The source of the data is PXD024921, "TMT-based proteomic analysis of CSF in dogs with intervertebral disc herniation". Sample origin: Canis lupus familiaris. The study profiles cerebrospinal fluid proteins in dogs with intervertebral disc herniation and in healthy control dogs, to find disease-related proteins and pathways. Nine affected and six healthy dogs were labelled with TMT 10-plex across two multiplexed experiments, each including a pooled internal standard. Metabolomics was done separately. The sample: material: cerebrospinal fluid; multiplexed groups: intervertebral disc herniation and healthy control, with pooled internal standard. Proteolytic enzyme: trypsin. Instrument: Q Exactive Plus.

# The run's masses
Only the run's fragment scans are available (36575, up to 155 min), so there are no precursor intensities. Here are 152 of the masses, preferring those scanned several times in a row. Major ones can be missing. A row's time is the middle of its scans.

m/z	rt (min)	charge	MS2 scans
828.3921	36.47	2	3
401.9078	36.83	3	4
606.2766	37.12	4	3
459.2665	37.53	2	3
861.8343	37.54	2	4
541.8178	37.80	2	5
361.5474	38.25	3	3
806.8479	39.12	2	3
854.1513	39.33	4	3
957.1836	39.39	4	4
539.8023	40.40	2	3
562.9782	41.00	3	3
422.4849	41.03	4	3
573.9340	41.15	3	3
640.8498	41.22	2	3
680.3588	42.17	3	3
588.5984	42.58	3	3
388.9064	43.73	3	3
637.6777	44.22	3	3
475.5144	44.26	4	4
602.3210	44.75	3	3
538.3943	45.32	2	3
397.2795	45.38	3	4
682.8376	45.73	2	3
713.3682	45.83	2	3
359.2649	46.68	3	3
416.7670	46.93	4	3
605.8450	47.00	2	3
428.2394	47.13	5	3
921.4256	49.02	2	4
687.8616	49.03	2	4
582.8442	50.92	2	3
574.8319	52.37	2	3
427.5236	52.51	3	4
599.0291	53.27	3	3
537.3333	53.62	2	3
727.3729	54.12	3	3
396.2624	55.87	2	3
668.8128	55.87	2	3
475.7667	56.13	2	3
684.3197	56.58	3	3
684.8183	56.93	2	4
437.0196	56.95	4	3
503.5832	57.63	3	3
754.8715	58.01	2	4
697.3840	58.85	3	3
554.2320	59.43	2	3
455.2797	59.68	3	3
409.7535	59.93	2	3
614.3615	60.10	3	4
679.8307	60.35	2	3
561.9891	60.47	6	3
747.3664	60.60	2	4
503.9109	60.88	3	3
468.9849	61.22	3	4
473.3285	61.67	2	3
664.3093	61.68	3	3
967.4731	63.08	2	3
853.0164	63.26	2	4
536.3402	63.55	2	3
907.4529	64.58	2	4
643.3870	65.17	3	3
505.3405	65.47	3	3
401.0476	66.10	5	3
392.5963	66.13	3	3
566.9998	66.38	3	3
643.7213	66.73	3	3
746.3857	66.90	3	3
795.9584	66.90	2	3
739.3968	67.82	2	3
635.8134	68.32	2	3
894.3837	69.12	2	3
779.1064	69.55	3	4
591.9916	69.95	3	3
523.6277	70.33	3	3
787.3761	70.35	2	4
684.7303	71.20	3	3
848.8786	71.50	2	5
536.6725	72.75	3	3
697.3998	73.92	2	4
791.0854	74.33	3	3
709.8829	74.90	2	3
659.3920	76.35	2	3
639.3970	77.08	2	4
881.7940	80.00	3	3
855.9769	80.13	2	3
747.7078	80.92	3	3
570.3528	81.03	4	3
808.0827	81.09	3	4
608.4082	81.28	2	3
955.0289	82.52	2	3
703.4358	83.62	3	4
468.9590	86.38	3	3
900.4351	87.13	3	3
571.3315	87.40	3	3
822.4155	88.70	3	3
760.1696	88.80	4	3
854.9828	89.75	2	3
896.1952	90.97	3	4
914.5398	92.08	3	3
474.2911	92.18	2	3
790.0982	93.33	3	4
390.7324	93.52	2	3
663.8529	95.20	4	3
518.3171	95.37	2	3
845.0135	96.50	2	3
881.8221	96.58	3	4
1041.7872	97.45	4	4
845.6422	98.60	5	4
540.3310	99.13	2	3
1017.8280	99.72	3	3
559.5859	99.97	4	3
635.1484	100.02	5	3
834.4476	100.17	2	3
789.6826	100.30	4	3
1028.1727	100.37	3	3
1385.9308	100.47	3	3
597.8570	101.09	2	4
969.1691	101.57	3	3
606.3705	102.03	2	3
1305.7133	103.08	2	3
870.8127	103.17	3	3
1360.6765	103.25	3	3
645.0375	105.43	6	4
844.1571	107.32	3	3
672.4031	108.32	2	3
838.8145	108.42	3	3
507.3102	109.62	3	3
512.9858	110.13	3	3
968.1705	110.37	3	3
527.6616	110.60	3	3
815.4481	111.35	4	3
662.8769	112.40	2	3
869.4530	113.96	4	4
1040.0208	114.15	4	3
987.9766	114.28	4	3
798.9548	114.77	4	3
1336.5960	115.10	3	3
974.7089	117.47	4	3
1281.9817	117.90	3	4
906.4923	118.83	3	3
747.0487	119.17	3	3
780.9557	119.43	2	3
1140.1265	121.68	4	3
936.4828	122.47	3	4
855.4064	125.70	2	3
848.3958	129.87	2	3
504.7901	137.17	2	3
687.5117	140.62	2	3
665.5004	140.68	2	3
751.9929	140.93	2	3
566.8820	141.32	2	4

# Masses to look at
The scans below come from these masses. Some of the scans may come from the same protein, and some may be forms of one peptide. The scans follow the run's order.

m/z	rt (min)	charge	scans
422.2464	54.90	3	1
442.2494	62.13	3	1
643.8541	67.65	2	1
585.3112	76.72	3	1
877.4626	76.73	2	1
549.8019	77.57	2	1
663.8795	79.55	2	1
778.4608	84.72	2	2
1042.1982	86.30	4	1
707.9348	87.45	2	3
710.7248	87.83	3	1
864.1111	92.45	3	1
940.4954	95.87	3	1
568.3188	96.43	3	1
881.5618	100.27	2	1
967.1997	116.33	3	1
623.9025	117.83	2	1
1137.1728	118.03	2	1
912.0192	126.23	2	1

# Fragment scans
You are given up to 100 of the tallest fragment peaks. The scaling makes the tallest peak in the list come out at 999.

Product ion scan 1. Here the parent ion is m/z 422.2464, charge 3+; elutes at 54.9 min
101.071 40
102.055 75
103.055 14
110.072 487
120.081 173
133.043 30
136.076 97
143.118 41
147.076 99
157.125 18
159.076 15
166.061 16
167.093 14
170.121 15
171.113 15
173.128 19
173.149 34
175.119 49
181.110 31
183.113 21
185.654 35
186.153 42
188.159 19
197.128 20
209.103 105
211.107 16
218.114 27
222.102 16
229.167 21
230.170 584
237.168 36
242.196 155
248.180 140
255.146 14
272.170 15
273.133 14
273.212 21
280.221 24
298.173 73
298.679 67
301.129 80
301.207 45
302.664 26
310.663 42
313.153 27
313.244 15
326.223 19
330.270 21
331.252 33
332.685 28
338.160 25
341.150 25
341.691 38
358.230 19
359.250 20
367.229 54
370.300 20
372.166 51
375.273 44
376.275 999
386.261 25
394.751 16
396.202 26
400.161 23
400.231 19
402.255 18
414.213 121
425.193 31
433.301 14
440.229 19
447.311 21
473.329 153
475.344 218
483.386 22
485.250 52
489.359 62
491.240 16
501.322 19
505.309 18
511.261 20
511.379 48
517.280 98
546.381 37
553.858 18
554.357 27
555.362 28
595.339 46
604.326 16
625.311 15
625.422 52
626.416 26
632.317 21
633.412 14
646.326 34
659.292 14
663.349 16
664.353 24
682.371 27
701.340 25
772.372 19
Call: LYHAFSAVK[TMT6plex]
Chance of being right: 0.99
Protein: Serpin family G member 1 (SERPING1, A0A8P0NZC4)
Peak annotations:
y1	376.275
y2	475.344
y3	546.381
y4	633.412
b3	414.213
b4	485.250
b5	632.317
y1-NH3	359.250
b3-H2O	396.202
b6-H2O	701.340
b7-H2O	772.372
a5	604.326
int. YHA	372.166
Imm-H	110.072
Imm-F	120.081
Imm-Y	136.076
whole tag	230.170

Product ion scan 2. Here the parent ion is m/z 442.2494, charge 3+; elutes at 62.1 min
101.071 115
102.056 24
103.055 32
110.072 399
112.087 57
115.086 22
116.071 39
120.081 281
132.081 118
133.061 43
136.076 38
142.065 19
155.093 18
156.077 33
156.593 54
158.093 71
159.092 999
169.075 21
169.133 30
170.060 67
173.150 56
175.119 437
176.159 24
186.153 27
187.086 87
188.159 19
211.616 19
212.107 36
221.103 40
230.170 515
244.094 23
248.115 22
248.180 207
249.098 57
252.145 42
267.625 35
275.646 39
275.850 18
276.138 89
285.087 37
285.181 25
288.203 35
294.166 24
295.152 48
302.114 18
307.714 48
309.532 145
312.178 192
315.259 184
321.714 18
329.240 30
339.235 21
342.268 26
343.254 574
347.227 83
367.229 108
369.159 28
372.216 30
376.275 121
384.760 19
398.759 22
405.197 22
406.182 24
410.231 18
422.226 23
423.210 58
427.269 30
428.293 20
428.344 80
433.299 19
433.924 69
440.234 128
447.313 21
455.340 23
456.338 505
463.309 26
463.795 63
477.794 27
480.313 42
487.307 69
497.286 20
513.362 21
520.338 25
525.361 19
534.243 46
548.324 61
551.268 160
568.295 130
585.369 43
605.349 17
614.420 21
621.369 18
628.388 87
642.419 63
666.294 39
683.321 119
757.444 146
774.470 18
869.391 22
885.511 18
Call: [TMT6plex]-LLWDQQHR
Chance of being right: 0.99
Protein: Serpin family G member 1 (SERPING1, A0A8P0NZC4)
Peak annotations:
y1	175.119
y2	312.178
y2 2+	156.593
y3	440.234
y4	568.295
y5	683.321
b1	343.254
b2	456.338
b3	642.419
b4	757.444
y1-NH3	158.093
y2-H2O	294.166
y2-NH3	295.152
y3-H2O	422.226
y3-NH3	423.210
y3-NH3 2+	212.107
y4-NH3	551.268
y4-NH3 2+	276.138
y5-NH3	666.294
a1	315.259
a2	428.344
a3	614.420
int. DQ	244.094
int. WD	302.114
Imm-Q	101.071
Imm-H	110.072
Imm-R-NH3	112.087
Imm-W	159.092
whole tag	230.170

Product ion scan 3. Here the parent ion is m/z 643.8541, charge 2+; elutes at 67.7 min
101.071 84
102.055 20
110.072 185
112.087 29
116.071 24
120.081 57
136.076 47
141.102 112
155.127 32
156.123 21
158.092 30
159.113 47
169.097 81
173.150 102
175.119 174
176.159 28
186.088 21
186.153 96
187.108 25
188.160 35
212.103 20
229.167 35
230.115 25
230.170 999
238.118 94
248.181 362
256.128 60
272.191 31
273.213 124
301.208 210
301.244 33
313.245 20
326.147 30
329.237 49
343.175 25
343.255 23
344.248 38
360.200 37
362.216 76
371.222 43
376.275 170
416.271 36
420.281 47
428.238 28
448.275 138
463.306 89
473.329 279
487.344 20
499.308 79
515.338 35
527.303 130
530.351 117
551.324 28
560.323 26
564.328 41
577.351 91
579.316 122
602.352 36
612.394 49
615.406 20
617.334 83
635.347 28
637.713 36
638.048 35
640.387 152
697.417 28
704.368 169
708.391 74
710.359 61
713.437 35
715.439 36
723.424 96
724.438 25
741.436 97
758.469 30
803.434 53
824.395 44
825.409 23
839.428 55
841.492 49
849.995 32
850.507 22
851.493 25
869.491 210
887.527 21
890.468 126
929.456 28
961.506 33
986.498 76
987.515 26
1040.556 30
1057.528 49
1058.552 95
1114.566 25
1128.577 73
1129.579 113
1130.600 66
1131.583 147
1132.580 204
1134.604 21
Call: [TMT6plex]-AFMMNSK[TMT6plex]
Chance of being right: 0.99
Protein: Serpin family G member 1 (SERPING1, A0A8P0NZC4)
Peak annotations:
y1	376.275
y2	463.306
y3	577.351
y4	708.391
y5	839.428
y6	986.498
b1	301.208
b2	448.275
b3	579.316
b4	710.359
b5	824.395
y3-NH3	560.323
a1	273.213
a2	420.281
a3	551.324
parent-NH3 2+	635.347
Imm-F	120.081
whole tag	230.170

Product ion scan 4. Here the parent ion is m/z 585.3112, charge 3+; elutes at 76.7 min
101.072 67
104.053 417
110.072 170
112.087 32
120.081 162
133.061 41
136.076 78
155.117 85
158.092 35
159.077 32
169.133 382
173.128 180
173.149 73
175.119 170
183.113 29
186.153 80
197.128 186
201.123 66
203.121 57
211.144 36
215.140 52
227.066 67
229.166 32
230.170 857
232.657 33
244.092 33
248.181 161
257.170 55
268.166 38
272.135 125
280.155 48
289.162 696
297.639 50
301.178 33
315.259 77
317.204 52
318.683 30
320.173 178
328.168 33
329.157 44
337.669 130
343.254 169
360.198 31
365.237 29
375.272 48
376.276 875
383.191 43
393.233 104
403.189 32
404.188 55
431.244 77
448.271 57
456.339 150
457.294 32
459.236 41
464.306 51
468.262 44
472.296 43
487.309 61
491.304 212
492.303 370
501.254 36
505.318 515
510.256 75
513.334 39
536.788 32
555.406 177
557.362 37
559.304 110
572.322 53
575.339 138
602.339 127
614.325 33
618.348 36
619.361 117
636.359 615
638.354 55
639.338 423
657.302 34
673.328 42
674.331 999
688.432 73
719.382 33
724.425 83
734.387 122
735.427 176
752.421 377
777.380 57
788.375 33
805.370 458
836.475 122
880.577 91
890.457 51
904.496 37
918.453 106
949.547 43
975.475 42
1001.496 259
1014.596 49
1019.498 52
Call: [TMT6plex]-SNQDMLTVMEK[TMT6plex]
Chance of being right: 0.99
Protein: Serpin family G member 1 (SERPING1, A0A8P0NZC4)
Peak annotations:
y1	376.276
y2	505.318
y3	636.359
y3 2+	318.683
y4	735.427
y5	836.475
b1	317.204
b2	431.244
b3	559.304
b4	674.331
b5	805.370
b6	918.453
b7	1019.498
y2-H2O	487.309
y3-H2O	618.348
b4-NH3	657.302
b7-H2O	1001.496
a5	777.380
a6	890.457
Imm-Q	101.072
Imm-M	104.053
whole tag	230.170
Another precursor seems to contribute: [TMT6plex]-YVM[Oxidation]LPVADQDK[TMT6plex], charge 3, m/z 584.99; its peaks: y2 491.304, b2 492.303, y3 619.361, b3 639.338, y4 734.387, b4 752.421, y6 904.496

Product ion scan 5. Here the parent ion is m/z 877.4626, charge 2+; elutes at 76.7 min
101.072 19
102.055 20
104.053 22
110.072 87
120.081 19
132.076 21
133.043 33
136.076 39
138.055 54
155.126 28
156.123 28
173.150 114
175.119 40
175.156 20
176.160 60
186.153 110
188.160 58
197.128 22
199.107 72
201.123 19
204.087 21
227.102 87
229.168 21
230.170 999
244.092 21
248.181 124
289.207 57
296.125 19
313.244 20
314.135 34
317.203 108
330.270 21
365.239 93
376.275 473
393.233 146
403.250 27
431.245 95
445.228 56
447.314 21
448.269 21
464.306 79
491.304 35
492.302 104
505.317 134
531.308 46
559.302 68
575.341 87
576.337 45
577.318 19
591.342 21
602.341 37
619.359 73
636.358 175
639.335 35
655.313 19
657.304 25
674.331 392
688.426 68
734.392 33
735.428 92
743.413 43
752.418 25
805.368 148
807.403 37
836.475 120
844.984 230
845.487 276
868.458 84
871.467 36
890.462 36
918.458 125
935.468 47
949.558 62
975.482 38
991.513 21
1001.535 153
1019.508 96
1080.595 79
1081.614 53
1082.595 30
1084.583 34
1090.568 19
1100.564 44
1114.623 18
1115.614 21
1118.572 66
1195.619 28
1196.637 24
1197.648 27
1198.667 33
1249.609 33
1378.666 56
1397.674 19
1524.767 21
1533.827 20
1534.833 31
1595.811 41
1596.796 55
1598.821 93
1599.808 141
Same neutral mass as scan 4, in a different charge state and at about the same time. Recurring here: that scan's b5, b6, b7, y1, y2, y3, y4 and y5.
Call: [TMT6plex]-SNQDMLTVMEK[TMT6plex]
Chance of being right: 0.99
Protein: Serpin family G member 1 (SERPING1, A0A8P0NZC4)
Peak annotations:
y1	376.275
y2	505.317
y3	636.358
y4	735.428
y5	836.475
y6	949.558
y7	1080.595
y8	1195.619
b1	317.203
b2	431.245
b3	559.302
b4	674.331
b5	805.368
b6	918.458
b7	1019.508
b8	1118.572
b9	1249.609
b10	1378.666
b4-NH3	657.304
b8-H2O	1100.564
a1	289.207
a2	403.250
a3	531.308
a6	890.462
a7	991.513
parent-H2O 2+	868.458
Imm-Q	101.072
Imm-E	102.055
Imm-M	104.053
whole tag	230.170
Another precursor seems to contribute: [TMT6plex]-YVM[Oxidation]LPVADQDK[TMT6plex], charge 2, m/z 876.98; its peaks: y2 491.304, b2 492.302, y3 619.359, b3 639.335, y4 734.392, b4 752.418, y8 1114.623

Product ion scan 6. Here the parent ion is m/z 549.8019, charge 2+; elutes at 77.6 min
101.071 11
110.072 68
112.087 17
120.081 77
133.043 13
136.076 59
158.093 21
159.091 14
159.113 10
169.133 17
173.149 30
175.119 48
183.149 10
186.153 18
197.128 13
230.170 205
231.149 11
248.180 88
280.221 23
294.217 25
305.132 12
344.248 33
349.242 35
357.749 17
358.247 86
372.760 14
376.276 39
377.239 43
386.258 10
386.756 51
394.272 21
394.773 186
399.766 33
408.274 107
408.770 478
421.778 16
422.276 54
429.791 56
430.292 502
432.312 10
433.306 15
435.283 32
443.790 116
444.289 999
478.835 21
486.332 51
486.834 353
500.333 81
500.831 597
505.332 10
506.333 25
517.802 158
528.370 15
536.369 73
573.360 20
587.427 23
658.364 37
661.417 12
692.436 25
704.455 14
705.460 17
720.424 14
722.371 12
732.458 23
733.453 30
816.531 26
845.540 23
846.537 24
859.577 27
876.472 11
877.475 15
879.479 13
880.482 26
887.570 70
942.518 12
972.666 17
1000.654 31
Call: [TMT6plex]-FPVFM[Oxidation]GR
Chance of being right: 0.90
Protein: Serpin family G member 1 (SERPING1, A0A8P0NZC4)
Peak annotations:
y1	175.119
y6	722.371
b1	377.239
b3	573.360
b4	720.424
y1-NH3	158.093
y6-CH4SO	658.364
a1	349.242
a4	692.436
parent-CH4SO 2+	517.802
Imm-R-NH3	112.087
Imm-F	120.081
whole tag	230.170

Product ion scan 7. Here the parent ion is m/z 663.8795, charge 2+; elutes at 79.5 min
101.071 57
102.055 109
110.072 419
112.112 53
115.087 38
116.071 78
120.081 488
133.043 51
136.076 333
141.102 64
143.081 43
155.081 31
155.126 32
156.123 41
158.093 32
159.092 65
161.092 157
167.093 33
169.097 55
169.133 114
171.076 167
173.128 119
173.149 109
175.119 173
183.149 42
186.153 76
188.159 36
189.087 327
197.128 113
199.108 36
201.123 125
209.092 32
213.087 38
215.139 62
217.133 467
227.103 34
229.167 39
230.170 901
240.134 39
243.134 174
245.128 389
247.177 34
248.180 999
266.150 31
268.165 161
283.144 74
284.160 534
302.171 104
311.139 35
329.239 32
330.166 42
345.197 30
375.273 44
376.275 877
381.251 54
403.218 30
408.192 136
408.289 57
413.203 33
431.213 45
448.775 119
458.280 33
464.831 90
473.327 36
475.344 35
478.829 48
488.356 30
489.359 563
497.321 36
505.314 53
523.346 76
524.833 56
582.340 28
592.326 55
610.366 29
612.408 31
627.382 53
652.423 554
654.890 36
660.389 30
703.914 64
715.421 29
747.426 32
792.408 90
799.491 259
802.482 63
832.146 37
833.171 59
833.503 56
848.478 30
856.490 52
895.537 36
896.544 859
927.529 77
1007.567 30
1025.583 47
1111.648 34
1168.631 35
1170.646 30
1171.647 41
Call: TSLEPFYLK[TMT6plex]
Chance of being right: 0.99
Protein: Serpin family G member 1 (SERPING1, A0A8P0NZC4)
Peak annotations:
y1	376.275
y2	489.359
y3	652.423
y4	799.491
y5	896.544
y5 2+	448.775
y6	1025.583
b2	189.087
b3	302.171
b4	431.213
y6-H2O	1007.567
b2-H2O	171.076
b3-H2O	284.160
b4-H2O	413.203
a2	161.092
a4	403.218
int. SL-CO	173.128
int. EP-CO	199.108
int. SL	201.123
int. EP-H2O	209.092
int. LE-CO	215.139
int. PF-CO	217.133
int. EP	227.103
int. LE	243.134
int. PF	245.128
int. FY-CO	283.144
int. FY	311.139
int. SLE	330.166
int. PFY	408.192
Imm-E	102.055
Imm-F	120.081
Imm-Y	136.076
whole tag	230.170

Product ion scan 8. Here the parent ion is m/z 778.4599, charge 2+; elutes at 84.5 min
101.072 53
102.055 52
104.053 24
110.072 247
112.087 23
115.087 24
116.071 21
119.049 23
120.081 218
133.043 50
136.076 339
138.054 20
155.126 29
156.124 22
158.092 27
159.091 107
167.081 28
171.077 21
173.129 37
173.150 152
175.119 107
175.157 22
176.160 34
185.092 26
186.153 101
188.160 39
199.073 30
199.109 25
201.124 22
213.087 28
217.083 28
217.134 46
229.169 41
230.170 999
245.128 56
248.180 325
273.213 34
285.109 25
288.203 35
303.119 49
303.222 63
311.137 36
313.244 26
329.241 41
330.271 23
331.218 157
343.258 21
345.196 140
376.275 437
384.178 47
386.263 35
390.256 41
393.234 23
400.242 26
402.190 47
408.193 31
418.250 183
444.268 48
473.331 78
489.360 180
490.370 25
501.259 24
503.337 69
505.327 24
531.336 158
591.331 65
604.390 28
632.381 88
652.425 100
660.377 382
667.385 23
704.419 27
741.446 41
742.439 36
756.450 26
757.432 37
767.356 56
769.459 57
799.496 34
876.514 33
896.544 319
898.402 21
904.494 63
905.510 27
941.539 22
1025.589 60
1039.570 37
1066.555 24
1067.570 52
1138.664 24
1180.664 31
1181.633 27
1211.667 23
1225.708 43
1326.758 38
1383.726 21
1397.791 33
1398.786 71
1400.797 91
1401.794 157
Against scan 7, the neutral mass is about 229.16 Da heavier. The peaks in common include that scan's y1, y2, y3, y4, y5 and y6. Shifted by that mass: that scan's b2 to 418.250, b3 to 531.336, b4 to 660.377.
Call: [TMT6plex]-TSLEPFYLK[TMT6plex]
Chance of being right: 0.99
Protein: Serpin family G member 1 (SERPING1, A0A8P0NZC4)
Peak annotations:
y1	376.275
y2	489.360
y3	652.425
y4	799.496
y5	896.544
y6	1025.589
y7	1138.664
y8	1225.708
b1	331.218
b2	418.250
b3	531.336
b4	660.377
b5	757.432
b6	904.494
b7	1067.570
a1	303.222
a2	390.256
a3	503.337
a4	632.381
a7	1039.570
parent-H2O 2+	769.459
int. PFY	408.193
Imm-E	102.055
Imm-F	120.081
Imm-Y	136.076
whole tag	230.170

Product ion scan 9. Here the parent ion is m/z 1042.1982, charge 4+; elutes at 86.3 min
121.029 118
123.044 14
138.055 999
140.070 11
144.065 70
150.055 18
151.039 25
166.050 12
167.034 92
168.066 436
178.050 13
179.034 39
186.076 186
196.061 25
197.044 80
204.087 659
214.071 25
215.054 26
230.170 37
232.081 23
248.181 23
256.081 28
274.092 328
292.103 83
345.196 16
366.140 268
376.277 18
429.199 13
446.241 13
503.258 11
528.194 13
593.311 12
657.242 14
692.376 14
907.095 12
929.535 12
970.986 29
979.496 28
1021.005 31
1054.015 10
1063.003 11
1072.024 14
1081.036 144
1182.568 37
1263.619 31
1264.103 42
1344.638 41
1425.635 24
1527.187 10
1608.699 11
Call: [TMT6plex]-DTFVNASQSLYGSSPR plus an N-glycan near 2206 Da; its composition is open, taking the precursor as the M+2 isotope peak
Chance of being right: 0.90
Protein: Serpin family G member 1 (SERPING1, A0A8P0NZC4)
Peak annotations:
y5	503.258
b1	345.196
b2	446.241
b3	593.311
b4	692.376
oxonium HexNAc fragment	138.055
oxonium HexNAc fragment	144.065
oxonium HexNAc-2H2O	168.066
oxonium HexNAc-H2O	186.076
oxonium HexNAc	204.087
oxonium NeuAc-H2O	274.092
oxonium NeuAc	292.103
oxonium HexHexNAc	366.140
oxonium Hex2HexNAc	528.194
oxonium HexHexNAcNeuAc	657.242
Y0 2+	979.496
Y1 2+	1081.036
Y2 2+	1182.568
Y3 2+	1263.619
Y4 2+	1344.638
Y5 2+	1425.635
whole tag	230.170

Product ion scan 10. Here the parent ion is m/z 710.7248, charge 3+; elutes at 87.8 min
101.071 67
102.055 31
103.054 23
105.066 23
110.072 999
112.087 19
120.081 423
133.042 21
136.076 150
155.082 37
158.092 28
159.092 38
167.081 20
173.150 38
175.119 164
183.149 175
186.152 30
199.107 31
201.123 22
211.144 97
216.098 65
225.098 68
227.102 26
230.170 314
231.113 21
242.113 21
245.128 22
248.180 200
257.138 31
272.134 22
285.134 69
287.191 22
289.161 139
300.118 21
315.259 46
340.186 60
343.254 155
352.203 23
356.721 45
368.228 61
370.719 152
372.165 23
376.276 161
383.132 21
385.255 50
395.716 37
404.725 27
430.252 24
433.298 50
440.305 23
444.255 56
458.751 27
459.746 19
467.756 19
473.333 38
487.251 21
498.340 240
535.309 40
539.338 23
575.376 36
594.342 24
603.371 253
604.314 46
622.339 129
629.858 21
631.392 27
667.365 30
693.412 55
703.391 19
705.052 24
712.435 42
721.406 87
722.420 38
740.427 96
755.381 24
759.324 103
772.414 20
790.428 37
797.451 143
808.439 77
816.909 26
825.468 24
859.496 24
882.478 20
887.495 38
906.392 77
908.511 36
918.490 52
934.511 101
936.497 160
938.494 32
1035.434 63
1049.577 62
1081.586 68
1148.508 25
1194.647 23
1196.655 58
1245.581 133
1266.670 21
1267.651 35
Call: [TMT6plex]-GFTSVSQIFHSPDLPIR
Chance of being right: 0.99
Protein: Serpin family G member 1 (SERPING1, A0A8P0NZC4)
Peak annotations:
y1	175.119
y3	385.255
y4	498.340
y7	797.451
y8	934.511
y8 2+	467.756
y9	1081.586
y10	1194.647
b1	287.191
b3	535.309
b4	622.339
b5	721.406
b6	808.439
b7	936.497
b8	1049.577
b9	1196.655
b10 2+	667.365
b13 2+	816.909
y1-NH3	158.092
y3-NH3	368.228
y8-H2O 2+	458.751
b5-H2O	703.391
b6-H2O	790.428
b7-H2O	918.490
a4	594.342
a5	693.412
parent-NH3 3+	705.052
int. LP-CO	183.149
int. LP	211.144
int. SQ	216.098
int. HS	225.098
int. FH-CO	257.138
int. FH	285.134
int. SPD	300.118
int. FHS	372.165
Imm-Q	101.071
Imm-H	110.072
Imm-R-NH3	112.087
Imm-F	120.081
whole tag	230.170
Another precursor seems to contribute: [TMT6plex]-IPYHFPIEFPEEDNR, charge 3, m/z 711.36; its peaks: y2 289.161, b2 440.305, b3 603.371, b4 740.427, y6 759.324, b5 887.495, y7 906.392, y8 1035.434, y10 1245.581

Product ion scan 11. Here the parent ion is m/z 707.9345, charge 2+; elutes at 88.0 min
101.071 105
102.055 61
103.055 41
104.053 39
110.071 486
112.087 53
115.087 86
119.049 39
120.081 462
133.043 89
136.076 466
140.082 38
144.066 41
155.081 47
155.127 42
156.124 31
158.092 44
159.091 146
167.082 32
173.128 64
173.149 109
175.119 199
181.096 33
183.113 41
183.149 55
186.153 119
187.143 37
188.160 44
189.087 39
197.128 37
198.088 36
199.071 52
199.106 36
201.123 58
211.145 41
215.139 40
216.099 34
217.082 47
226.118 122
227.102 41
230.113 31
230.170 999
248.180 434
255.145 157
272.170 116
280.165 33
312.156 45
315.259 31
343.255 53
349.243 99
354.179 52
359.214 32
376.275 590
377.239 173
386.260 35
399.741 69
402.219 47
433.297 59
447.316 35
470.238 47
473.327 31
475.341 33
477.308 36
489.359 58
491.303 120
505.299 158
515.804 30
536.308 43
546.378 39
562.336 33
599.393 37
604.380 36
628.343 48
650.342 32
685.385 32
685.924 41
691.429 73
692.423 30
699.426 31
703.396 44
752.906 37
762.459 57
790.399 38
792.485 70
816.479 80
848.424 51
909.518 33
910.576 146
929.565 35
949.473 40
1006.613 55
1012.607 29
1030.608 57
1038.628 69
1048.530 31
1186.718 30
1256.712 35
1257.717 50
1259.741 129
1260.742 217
Call: [TMT6plex]-FQPTLLTLPR
Chance of being right: 0.99
Protein: Serpin family G member 1 (SERPING1, A0A8P0NZC4)
Peak annotations:
y1	175.119
y2	272.170
y5	599.393
y8	910.576
y9	1038.628
b1	377.239
b2	505.299
b4	703.396
b5	816.479
b6	929.565
b7	1030.608
y1-NH3	158.092
y2-NH3	255.145
b4-H2O	685.385
b7-H2O	1012.607
a1	349.243
a2	477.308
parent-NH3 2+	699.426
Imm-Q	101.071
Imm-R-NH3	112.087
Imm-F	120.081
whole tag	230.170

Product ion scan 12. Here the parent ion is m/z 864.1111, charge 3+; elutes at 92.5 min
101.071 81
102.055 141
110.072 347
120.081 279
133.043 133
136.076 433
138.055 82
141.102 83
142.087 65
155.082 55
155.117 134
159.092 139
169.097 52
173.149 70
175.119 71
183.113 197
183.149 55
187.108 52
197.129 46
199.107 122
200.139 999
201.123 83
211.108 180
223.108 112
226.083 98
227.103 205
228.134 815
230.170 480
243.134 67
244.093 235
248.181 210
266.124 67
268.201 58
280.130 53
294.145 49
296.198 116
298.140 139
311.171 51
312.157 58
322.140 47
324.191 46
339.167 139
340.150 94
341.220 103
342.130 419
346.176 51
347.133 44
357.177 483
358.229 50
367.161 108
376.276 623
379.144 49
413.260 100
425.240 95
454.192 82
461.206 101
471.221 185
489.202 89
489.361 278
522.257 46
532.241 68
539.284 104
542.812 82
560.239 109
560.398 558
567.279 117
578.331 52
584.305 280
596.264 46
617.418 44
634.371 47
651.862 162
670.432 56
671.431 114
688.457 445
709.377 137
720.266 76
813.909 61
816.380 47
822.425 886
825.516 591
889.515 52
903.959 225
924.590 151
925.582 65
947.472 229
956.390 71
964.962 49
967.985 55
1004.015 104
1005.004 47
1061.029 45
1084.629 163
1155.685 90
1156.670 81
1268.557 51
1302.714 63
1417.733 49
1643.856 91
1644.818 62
Call: NLENLLSYPEDFAC[Carbamidomethyl]VHQALK[TMT6plex]
Chance of being right: 0.99
Protein: Serpin family G member 1 (SERPING1, A0A8P0NZC4)
Peak annotations:
y1	376.276
y2	489.361
y3	560.398
y4	688.457
y5	825.516
y5 2+	413.260
y6	924.590
y7 2+	542.812
y8 2+	578.331
y9	1302.714
y9 2+	651.862
y10 2+	709.377
y12	1643.856
y12 2+	822.425
y13 2+	903.959
y15 2+	1004.015
b2	228.134
b3	357.177
b4	471.221
b5	584.305
y4-NH3	671.431
y12-NH3 2+	813.909
b2-NH3	211.108
b3-H2O	339.167
b3-NH3	340.150
b4-NH3	454.192
b5-NH3	567.279
a2	200.139
int. LS-H2O	183.113
int. PE-CO	199.107
int. LS	201.123
int. EN-H2O	226.083
int. PE	227.103
int. LE	243.134
int. EN	244.093
int. HQ	266.124
int. NLL	341.220
int. PED	342.130
int. FAC[Carbamidomethyl]	379.144
int. PEDF	489.202
int. PEDFA	560.239
int. PEDFAC[Carbamidomethyl]	720.266
Imm-Q	101.071
Imm-E	102.055
Imm-H	110.072
Imm-F	120.081
Imm-C(cam)	133.043
Imm-Y	136.076
whole tag	230.170

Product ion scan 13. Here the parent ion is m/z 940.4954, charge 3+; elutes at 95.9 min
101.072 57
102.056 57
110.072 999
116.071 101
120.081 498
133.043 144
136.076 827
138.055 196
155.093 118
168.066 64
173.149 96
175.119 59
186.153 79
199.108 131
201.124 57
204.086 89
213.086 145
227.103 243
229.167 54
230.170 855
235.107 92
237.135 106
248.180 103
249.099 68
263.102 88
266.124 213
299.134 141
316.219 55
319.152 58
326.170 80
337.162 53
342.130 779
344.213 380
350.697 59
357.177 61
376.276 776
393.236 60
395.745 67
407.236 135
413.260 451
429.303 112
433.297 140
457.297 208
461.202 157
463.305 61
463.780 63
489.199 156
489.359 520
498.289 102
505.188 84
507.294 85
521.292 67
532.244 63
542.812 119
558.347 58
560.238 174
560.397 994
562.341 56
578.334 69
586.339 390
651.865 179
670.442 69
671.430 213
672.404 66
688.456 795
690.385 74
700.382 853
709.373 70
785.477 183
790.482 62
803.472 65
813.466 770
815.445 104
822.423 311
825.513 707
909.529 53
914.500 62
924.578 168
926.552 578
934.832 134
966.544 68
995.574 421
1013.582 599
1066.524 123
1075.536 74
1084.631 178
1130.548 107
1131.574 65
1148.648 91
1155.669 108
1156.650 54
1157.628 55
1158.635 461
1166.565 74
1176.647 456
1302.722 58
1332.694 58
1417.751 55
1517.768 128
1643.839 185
Against scan 12, this peptide measures about 229.15 Da heavier. The peaks in common include that scan's y6, y7 2+, y8 2+, y9, y9 2+, y10 2+, y12 and y12 2+. Shifted by that mass: that scan's b2 to 457.297, b3 to 586.339, b4 to 700.382, b5 to 813.466.
Call: [TMT6plex]-NLENLLSYPEDFAC[Carbamidomethyl]VHQALK[TMT6plex]
Chance of being right: 0.99
Protein: Serpin family G member 1 (SERPING1, A0A8P0NZC4)
Peak annotations:
y1	376.276
y2	489.359
y3	560.397
y4	688.456
y5	825.513
y5 2+	413.260
y6	924.578
y7 2+	542.812
y8 2+	578.334
y9	1302.722
y9 2+	651.865
y10	1417.751
y10 2+	709.373
y12	1643.839
y12 2+	822.423
b1	344.213
b2	457.297
b3	586.339
b4	700.382
b5	813.466
b6	926.552
b7	1013.582
b8	1176.647
b11	1517.768
b16 2+	1066.524
b17 2+	1130.548
y4-H2O	670.442
y4-NH3	671.430
b6-NH3	909.529
b7-H2O	995.574
b8-H2O	1158.635
a1	316.219
a2	429.303
a3	558.347
a5	785.477
a8	1148.648
int. PE-CO	199.108
int. LS	201.124
int. PE	227.103
int. DF-CO	235.107
int. VH	237.135
int. DF	263.102
int. HQ	266.124
int. HQA	337.162
int. PED	342.130
int. LEN	357.177
int. PEDF	489.199
int. PEDFA	560.238
Imm-Q	101.072
Imm-E	102.056
Imm-H	110.072
Imm-F	120.081
Imm-C(cam)	133.043
Imm-Y	136.076
whole tag	230.170

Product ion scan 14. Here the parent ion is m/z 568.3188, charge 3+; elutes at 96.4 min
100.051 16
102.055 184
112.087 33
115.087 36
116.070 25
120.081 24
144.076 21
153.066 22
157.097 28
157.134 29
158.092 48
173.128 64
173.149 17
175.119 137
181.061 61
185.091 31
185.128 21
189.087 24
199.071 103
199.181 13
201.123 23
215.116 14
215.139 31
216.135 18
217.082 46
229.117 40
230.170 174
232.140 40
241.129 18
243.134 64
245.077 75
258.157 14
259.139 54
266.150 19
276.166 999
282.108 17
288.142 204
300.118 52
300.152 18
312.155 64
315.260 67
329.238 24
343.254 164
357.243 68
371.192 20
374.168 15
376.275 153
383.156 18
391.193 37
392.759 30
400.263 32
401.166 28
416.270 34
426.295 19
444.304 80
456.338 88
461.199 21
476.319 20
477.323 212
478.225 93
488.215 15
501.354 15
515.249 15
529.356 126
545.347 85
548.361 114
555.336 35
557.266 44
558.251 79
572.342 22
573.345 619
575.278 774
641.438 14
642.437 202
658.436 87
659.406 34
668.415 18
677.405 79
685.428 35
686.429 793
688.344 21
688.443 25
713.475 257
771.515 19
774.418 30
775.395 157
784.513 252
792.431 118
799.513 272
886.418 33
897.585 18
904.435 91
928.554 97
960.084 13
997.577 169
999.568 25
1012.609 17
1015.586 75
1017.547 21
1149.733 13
Call: [TMT6plex]-ITELLESLPSDTR
Chance of being right: 0.99
Protein: Serpin family G member 1 (SERPING1, A0A8P0NZC4)
Peak annotations:
y1	175.119
y2	276.166
y3	391.193
y4	478.225
y5	575.278
y5 2+	288.142
y7	775.395
y8	904.435
b1	343.254
b2	444.304
b3	573.345
b4	686.429
b5	799.513
b6	928.554
b7	1015.586
y1-NH3	158.092
y2-H2O	258.157
y2-NH3	259.139
y3-NH3	374.168
y4-NH3	461.199
y5-H2O	557.266
y5-NH3	558.251
y8-H2O	886.418
b2-H2O	426.295
b3-H2O	555.336
b4-H2O	668.415
b7-H2O	997.577
a1	315.260
a3	545.347
a4	658.436
a5	771.515
int. PS-CO	157.097
int. SL-CO	173.128
int. PS	185.091
int. ES-CO	189.087
int. ES-H2O	199.071
int. SL	201.123
int. EL-CO	215.139
int. ES	217.082
int. EL	243.134
int. PSD-H2O	282.108
int. PSD	300.118
int. PSDT	401.166
Imm-E	102.055
Imm-R-NH3	112.087
whole tag	230.170

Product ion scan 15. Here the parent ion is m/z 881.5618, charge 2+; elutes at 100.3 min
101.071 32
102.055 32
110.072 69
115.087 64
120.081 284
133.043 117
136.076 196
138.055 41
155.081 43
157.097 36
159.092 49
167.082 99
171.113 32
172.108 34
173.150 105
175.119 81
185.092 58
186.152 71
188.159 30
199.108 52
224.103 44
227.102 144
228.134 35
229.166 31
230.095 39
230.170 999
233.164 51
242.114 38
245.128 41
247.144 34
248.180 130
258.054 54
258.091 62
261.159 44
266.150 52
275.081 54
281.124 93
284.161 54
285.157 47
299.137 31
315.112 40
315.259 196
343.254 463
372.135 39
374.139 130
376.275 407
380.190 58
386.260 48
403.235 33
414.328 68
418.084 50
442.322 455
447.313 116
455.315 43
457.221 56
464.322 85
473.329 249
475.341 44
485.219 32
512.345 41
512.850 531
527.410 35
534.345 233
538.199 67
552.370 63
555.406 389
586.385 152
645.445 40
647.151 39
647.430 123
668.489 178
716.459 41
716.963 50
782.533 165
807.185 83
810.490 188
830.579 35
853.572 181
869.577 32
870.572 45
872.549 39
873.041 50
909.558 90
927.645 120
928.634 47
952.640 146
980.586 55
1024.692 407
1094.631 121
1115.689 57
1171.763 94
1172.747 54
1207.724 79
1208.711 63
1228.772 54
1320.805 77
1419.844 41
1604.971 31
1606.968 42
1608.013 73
Call: [TMT6plex]-LVLLNAVYLSAK[TMT6plex]
Chance of being right: 0.99
Protein: Serpin family G member 1 (SERPING1, A0A8P0NZC4)
Peak annotations:
y1	376.275
y2	447.313
y3	534.345
y4	647.430
y5	810.490
y6	909.558
y7	980.586
y8	1094.631
y9	1207.724
y10	1320.805
b1	343.254
b2	442.322
b3	555.406
b4	668.489
b5	782.533
b6	853.572
b7	952.640
b8	1115.689
b9	1228.772
a1	315.259
a2	414.328
a3	527.410
parent-H2O 2+	872.549
parent-NH3 2+	873.041
int. NAV	285.157
Imm-Y	136.076
whole tag	230.170

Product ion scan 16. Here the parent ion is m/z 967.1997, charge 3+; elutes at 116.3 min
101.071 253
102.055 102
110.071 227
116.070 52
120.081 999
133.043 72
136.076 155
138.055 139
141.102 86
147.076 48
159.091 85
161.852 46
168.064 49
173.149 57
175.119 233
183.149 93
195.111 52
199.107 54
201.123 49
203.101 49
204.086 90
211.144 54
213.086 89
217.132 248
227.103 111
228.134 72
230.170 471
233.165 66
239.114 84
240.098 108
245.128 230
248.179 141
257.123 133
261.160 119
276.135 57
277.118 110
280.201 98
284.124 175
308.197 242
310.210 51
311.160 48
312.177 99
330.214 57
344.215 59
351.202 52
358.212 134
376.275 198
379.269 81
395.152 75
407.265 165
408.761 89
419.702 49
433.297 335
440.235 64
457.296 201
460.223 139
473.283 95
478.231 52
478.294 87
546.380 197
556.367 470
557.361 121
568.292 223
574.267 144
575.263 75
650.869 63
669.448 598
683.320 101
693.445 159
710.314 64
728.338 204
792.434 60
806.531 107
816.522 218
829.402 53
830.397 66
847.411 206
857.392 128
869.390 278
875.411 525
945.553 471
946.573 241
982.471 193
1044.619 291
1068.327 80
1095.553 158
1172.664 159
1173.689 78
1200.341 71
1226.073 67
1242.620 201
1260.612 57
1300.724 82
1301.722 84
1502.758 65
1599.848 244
Compared with scan 2, the neutral mass is about 1574.85 Da heavier. Recurring here: scan 2's y1, y2, y3, y4 and y5.
Call: [TMT6plex]-NLVIFEVQQPFLFLLWDQQHR
Chance of being right: 0.99
Protein: Serpin family G member 1 (SERPING1, A0A8P0NZC4)
Peak annotations:
y1	175.119
y2	312.177
y3	440.235
y4	568.292
y5	683.320
y6	869.390
y7	982.471
y8	1095.553
y9	1242.620
y12	1599.848
b1	344.215
b2	457.296
b3	556.367
b4	669.448
b5	816.522
b6	945.553
b7	1044.619
b9	1300.724
y4-NH3 2+	276.135
int. PFL	358.212
Imm-Q	101.071
Imm-E	102.055
Imm-H	110.071
Imm-F	120.081
Imm-W	159.091
whole tag	230.170
b9 isotope	1301.722

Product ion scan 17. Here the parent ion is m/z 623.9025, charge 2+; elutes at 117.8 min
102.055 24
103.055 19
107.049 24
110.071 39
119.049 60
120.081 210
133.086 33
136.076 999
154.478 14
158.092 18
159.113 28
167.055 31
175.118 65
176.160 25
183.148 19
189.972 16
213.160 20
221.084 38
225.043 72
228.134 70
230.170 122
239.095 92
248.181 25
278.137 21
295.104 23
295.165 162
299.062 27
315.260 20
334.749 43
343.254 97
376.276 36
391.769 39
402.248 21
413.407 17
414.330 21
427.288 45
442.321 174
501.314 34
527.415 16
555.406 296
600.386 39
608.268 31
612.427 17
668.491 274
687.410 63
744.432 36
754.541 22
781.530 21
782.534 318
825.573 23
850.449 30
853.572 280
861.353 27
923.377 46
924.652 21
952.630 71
Against scan 15, this peptide measures about 515.32 Da lighter. Recurring here: that scan's b1, b2, b3, b4, b5, b6 and b7. Moved by the same mass: that scan's y5 to 295.165 (y2 here).
Call: [TMT6plex]-LVLLNAVYL
Chance of being right: 0.99
Protein: Serpin family G member 1 (SERPING1, A0A8P0NZC4)
Peak annotations:
y2	295.165
b1	343.254
b2	442.321
b3	555.406
b4	668.491
b5	782.534
b6	853.572
b7	952.630
a1	315.260
a2	414.330
a3	527.415
a5	754.541
a6	825.573
int. VL	213.160
int. LN	228.134
Imm-Y	136.076
whole tag	230.170

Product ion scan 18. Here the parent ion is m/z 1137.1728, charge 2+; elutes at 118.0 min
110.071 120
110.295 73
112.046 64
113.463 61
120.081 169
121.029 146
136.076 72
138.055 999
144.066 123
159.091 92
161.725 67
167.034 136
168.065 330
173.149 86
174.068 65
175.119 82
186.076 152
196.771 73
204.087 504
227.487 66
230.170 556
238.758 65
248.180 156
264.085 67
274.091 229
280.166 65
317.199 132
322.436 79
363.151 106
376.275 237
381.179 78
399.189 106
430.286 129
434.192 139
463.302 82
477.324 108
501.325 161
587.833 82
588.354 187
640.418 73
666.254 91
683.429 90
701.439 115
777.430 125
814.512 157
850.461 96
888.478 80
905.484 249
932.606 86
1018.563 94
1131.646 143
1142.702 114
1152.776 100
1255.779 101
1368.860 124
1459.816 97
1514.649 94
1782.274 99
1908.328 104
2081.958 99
Call: [TMT6plex]-SIASLLTQVLLGAGENTK[TMT6plex]
Chance of being right: 0.99
Protein: Serpin family G member 1 (SERPING1, A0A8P0NZC4)
Peak annotations:
y1	376.275
y2	477.324
y5	777.430
y7	905.484
y8	1018.563
y9	1131.646
y12	1459.816
b1	317.199
b2	430.286
b3	501.325
b4	588.354
b5	701.439
b6	814.512
b9	1142.702
b10	1255.779
b11	1368.860
y7-NH3	888.478
b5-H2O	683.429
whole tag	230.170

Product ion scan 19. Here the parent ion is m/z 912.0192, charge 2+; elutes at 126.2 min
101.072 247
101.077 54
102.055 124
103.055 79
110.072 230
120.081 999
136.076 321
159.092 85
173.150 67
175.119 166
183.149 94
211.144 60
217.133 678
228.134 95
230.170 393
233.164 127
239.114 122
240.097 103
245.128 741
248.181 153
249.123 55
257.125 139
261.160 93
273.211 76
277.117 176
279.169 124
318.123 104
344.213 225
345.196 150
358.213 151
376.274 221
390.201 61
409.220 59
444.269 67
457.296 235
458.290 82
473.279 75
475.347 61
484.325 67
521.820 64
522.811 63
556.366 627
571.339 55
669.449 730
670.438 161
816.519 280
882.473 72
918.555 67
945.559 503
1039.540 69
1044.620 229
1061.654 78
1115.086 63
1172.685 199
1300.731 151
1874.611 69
Against scan 16, this peptide measures about 1076.55 Da lighter. The peaks in common include scan 16's b1, b2, b3, b4, b5, b6, b7 and b9.
Call: [TMT6plex]-NLVIFEVQQPFLF
Chance of being right: 0.99
Protein: Serpin family G member 1 (SERPING1, A0A8P0NZC4)
Peak annotations:
y2	279.169
b1	344.213
b2	457.296
b3	556.366
b4	669.449
b5	816.519
b6	945.559
b7	1044.620
b8	1172.685
b9	1300.731
y2-H2O	261.160
int. PF-CO	217.133
int. VQ	228.134
int. PF	245.128
int. FE-CO	249.123
int. QQ	257.125
int. FE	277.117
int. PFL	358.213
int. IFE	390.201
Imm-Q	101.072
Imm-E	102.055
Imm-F	120.081
whole tag	230.170

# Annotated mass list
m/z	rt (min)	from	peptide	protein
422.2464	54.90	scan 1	LYHAFSAVK[TMT6plex]	SERPING1
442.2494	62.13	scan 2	[TMT6plex]-LLWDQQHR	SERPING1
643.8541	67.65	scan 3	[TMT6plex]-AFMMNSK[TMT6plex]	SERPING1
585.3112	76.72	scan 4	[TMT6plex]-SNQDMLTVMEK[TMT6plex]	SERPING1
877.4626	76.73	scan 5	[TMT6plex]-SNQDMLTVMEK[TMT6plex]	SERPING1
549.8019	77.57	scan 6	[TMT6plex]-FPVFM[Oxidation]GR	SERPING1
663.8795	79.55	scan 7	TSLEPFYLK[TMT6plex]	SERPING1
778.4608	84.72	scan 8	[TMT6plex]-TSLEPFYLK[TMT6plex]	SERPING1
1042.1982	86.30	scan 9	[TMT6plex]-DTFVNASQSLYGSSPR with an N-glycan of about 2206 Da, composition not settled, taking the precursor as the M+2 isotope peak	SERPING1
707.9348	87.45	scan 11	[TMT6plex]-FQPTLLTLPR	SERPING1
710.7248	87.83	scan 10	[TMT6plex]-GFTSVSQIFHSPDLPIR	SERPING1
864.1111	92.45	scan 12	NLENLLSYPEDFAC[Carbamidomethyl]VHQALK[TMT6plex]	SERPING1
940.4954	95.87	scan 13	[TMT6plex]-NLENLLSYPEDFAC[Carbamidomethyl]VHQALK[TMT6plex]	SERPING1
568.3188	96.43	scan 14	[TMT6plex]-ITELLESLPSDTR	SERPING1
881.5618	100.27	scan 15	[TMT6plex]-LVLLNAVYLSAK[TMT6plex]	SERPING1
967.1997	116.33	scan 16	[TMT6plex]-NLVIFEVQQPFLFLLWDQQHR	SERPING1
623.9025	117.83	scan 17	[TMT6plex]-LVLLNAVYL	SERPING1
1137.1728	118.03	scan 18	[TMT6plex]-SIASLLTQVLLGAGENTK[TMT6plex]	SERPING1
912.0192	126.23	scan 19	[TMT6plex]-NLVIFEVQQPFLF	SERPING1

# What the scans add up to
- Scans 1, 2, 3, 4, 5, 6, 7, 8, 9, 10, 11, 12, 13, 14, 15, 16, 17, 18 and 19: 16 peptides of Serpin family G member 1 (SERPING1, A0A8P0NZC4). These scans cover residues 281-289, 301-318, 320-339, 345-377, 402-426, 436-444, 450-456, 519-528, 533-543 and 595-622 of its 628 residues.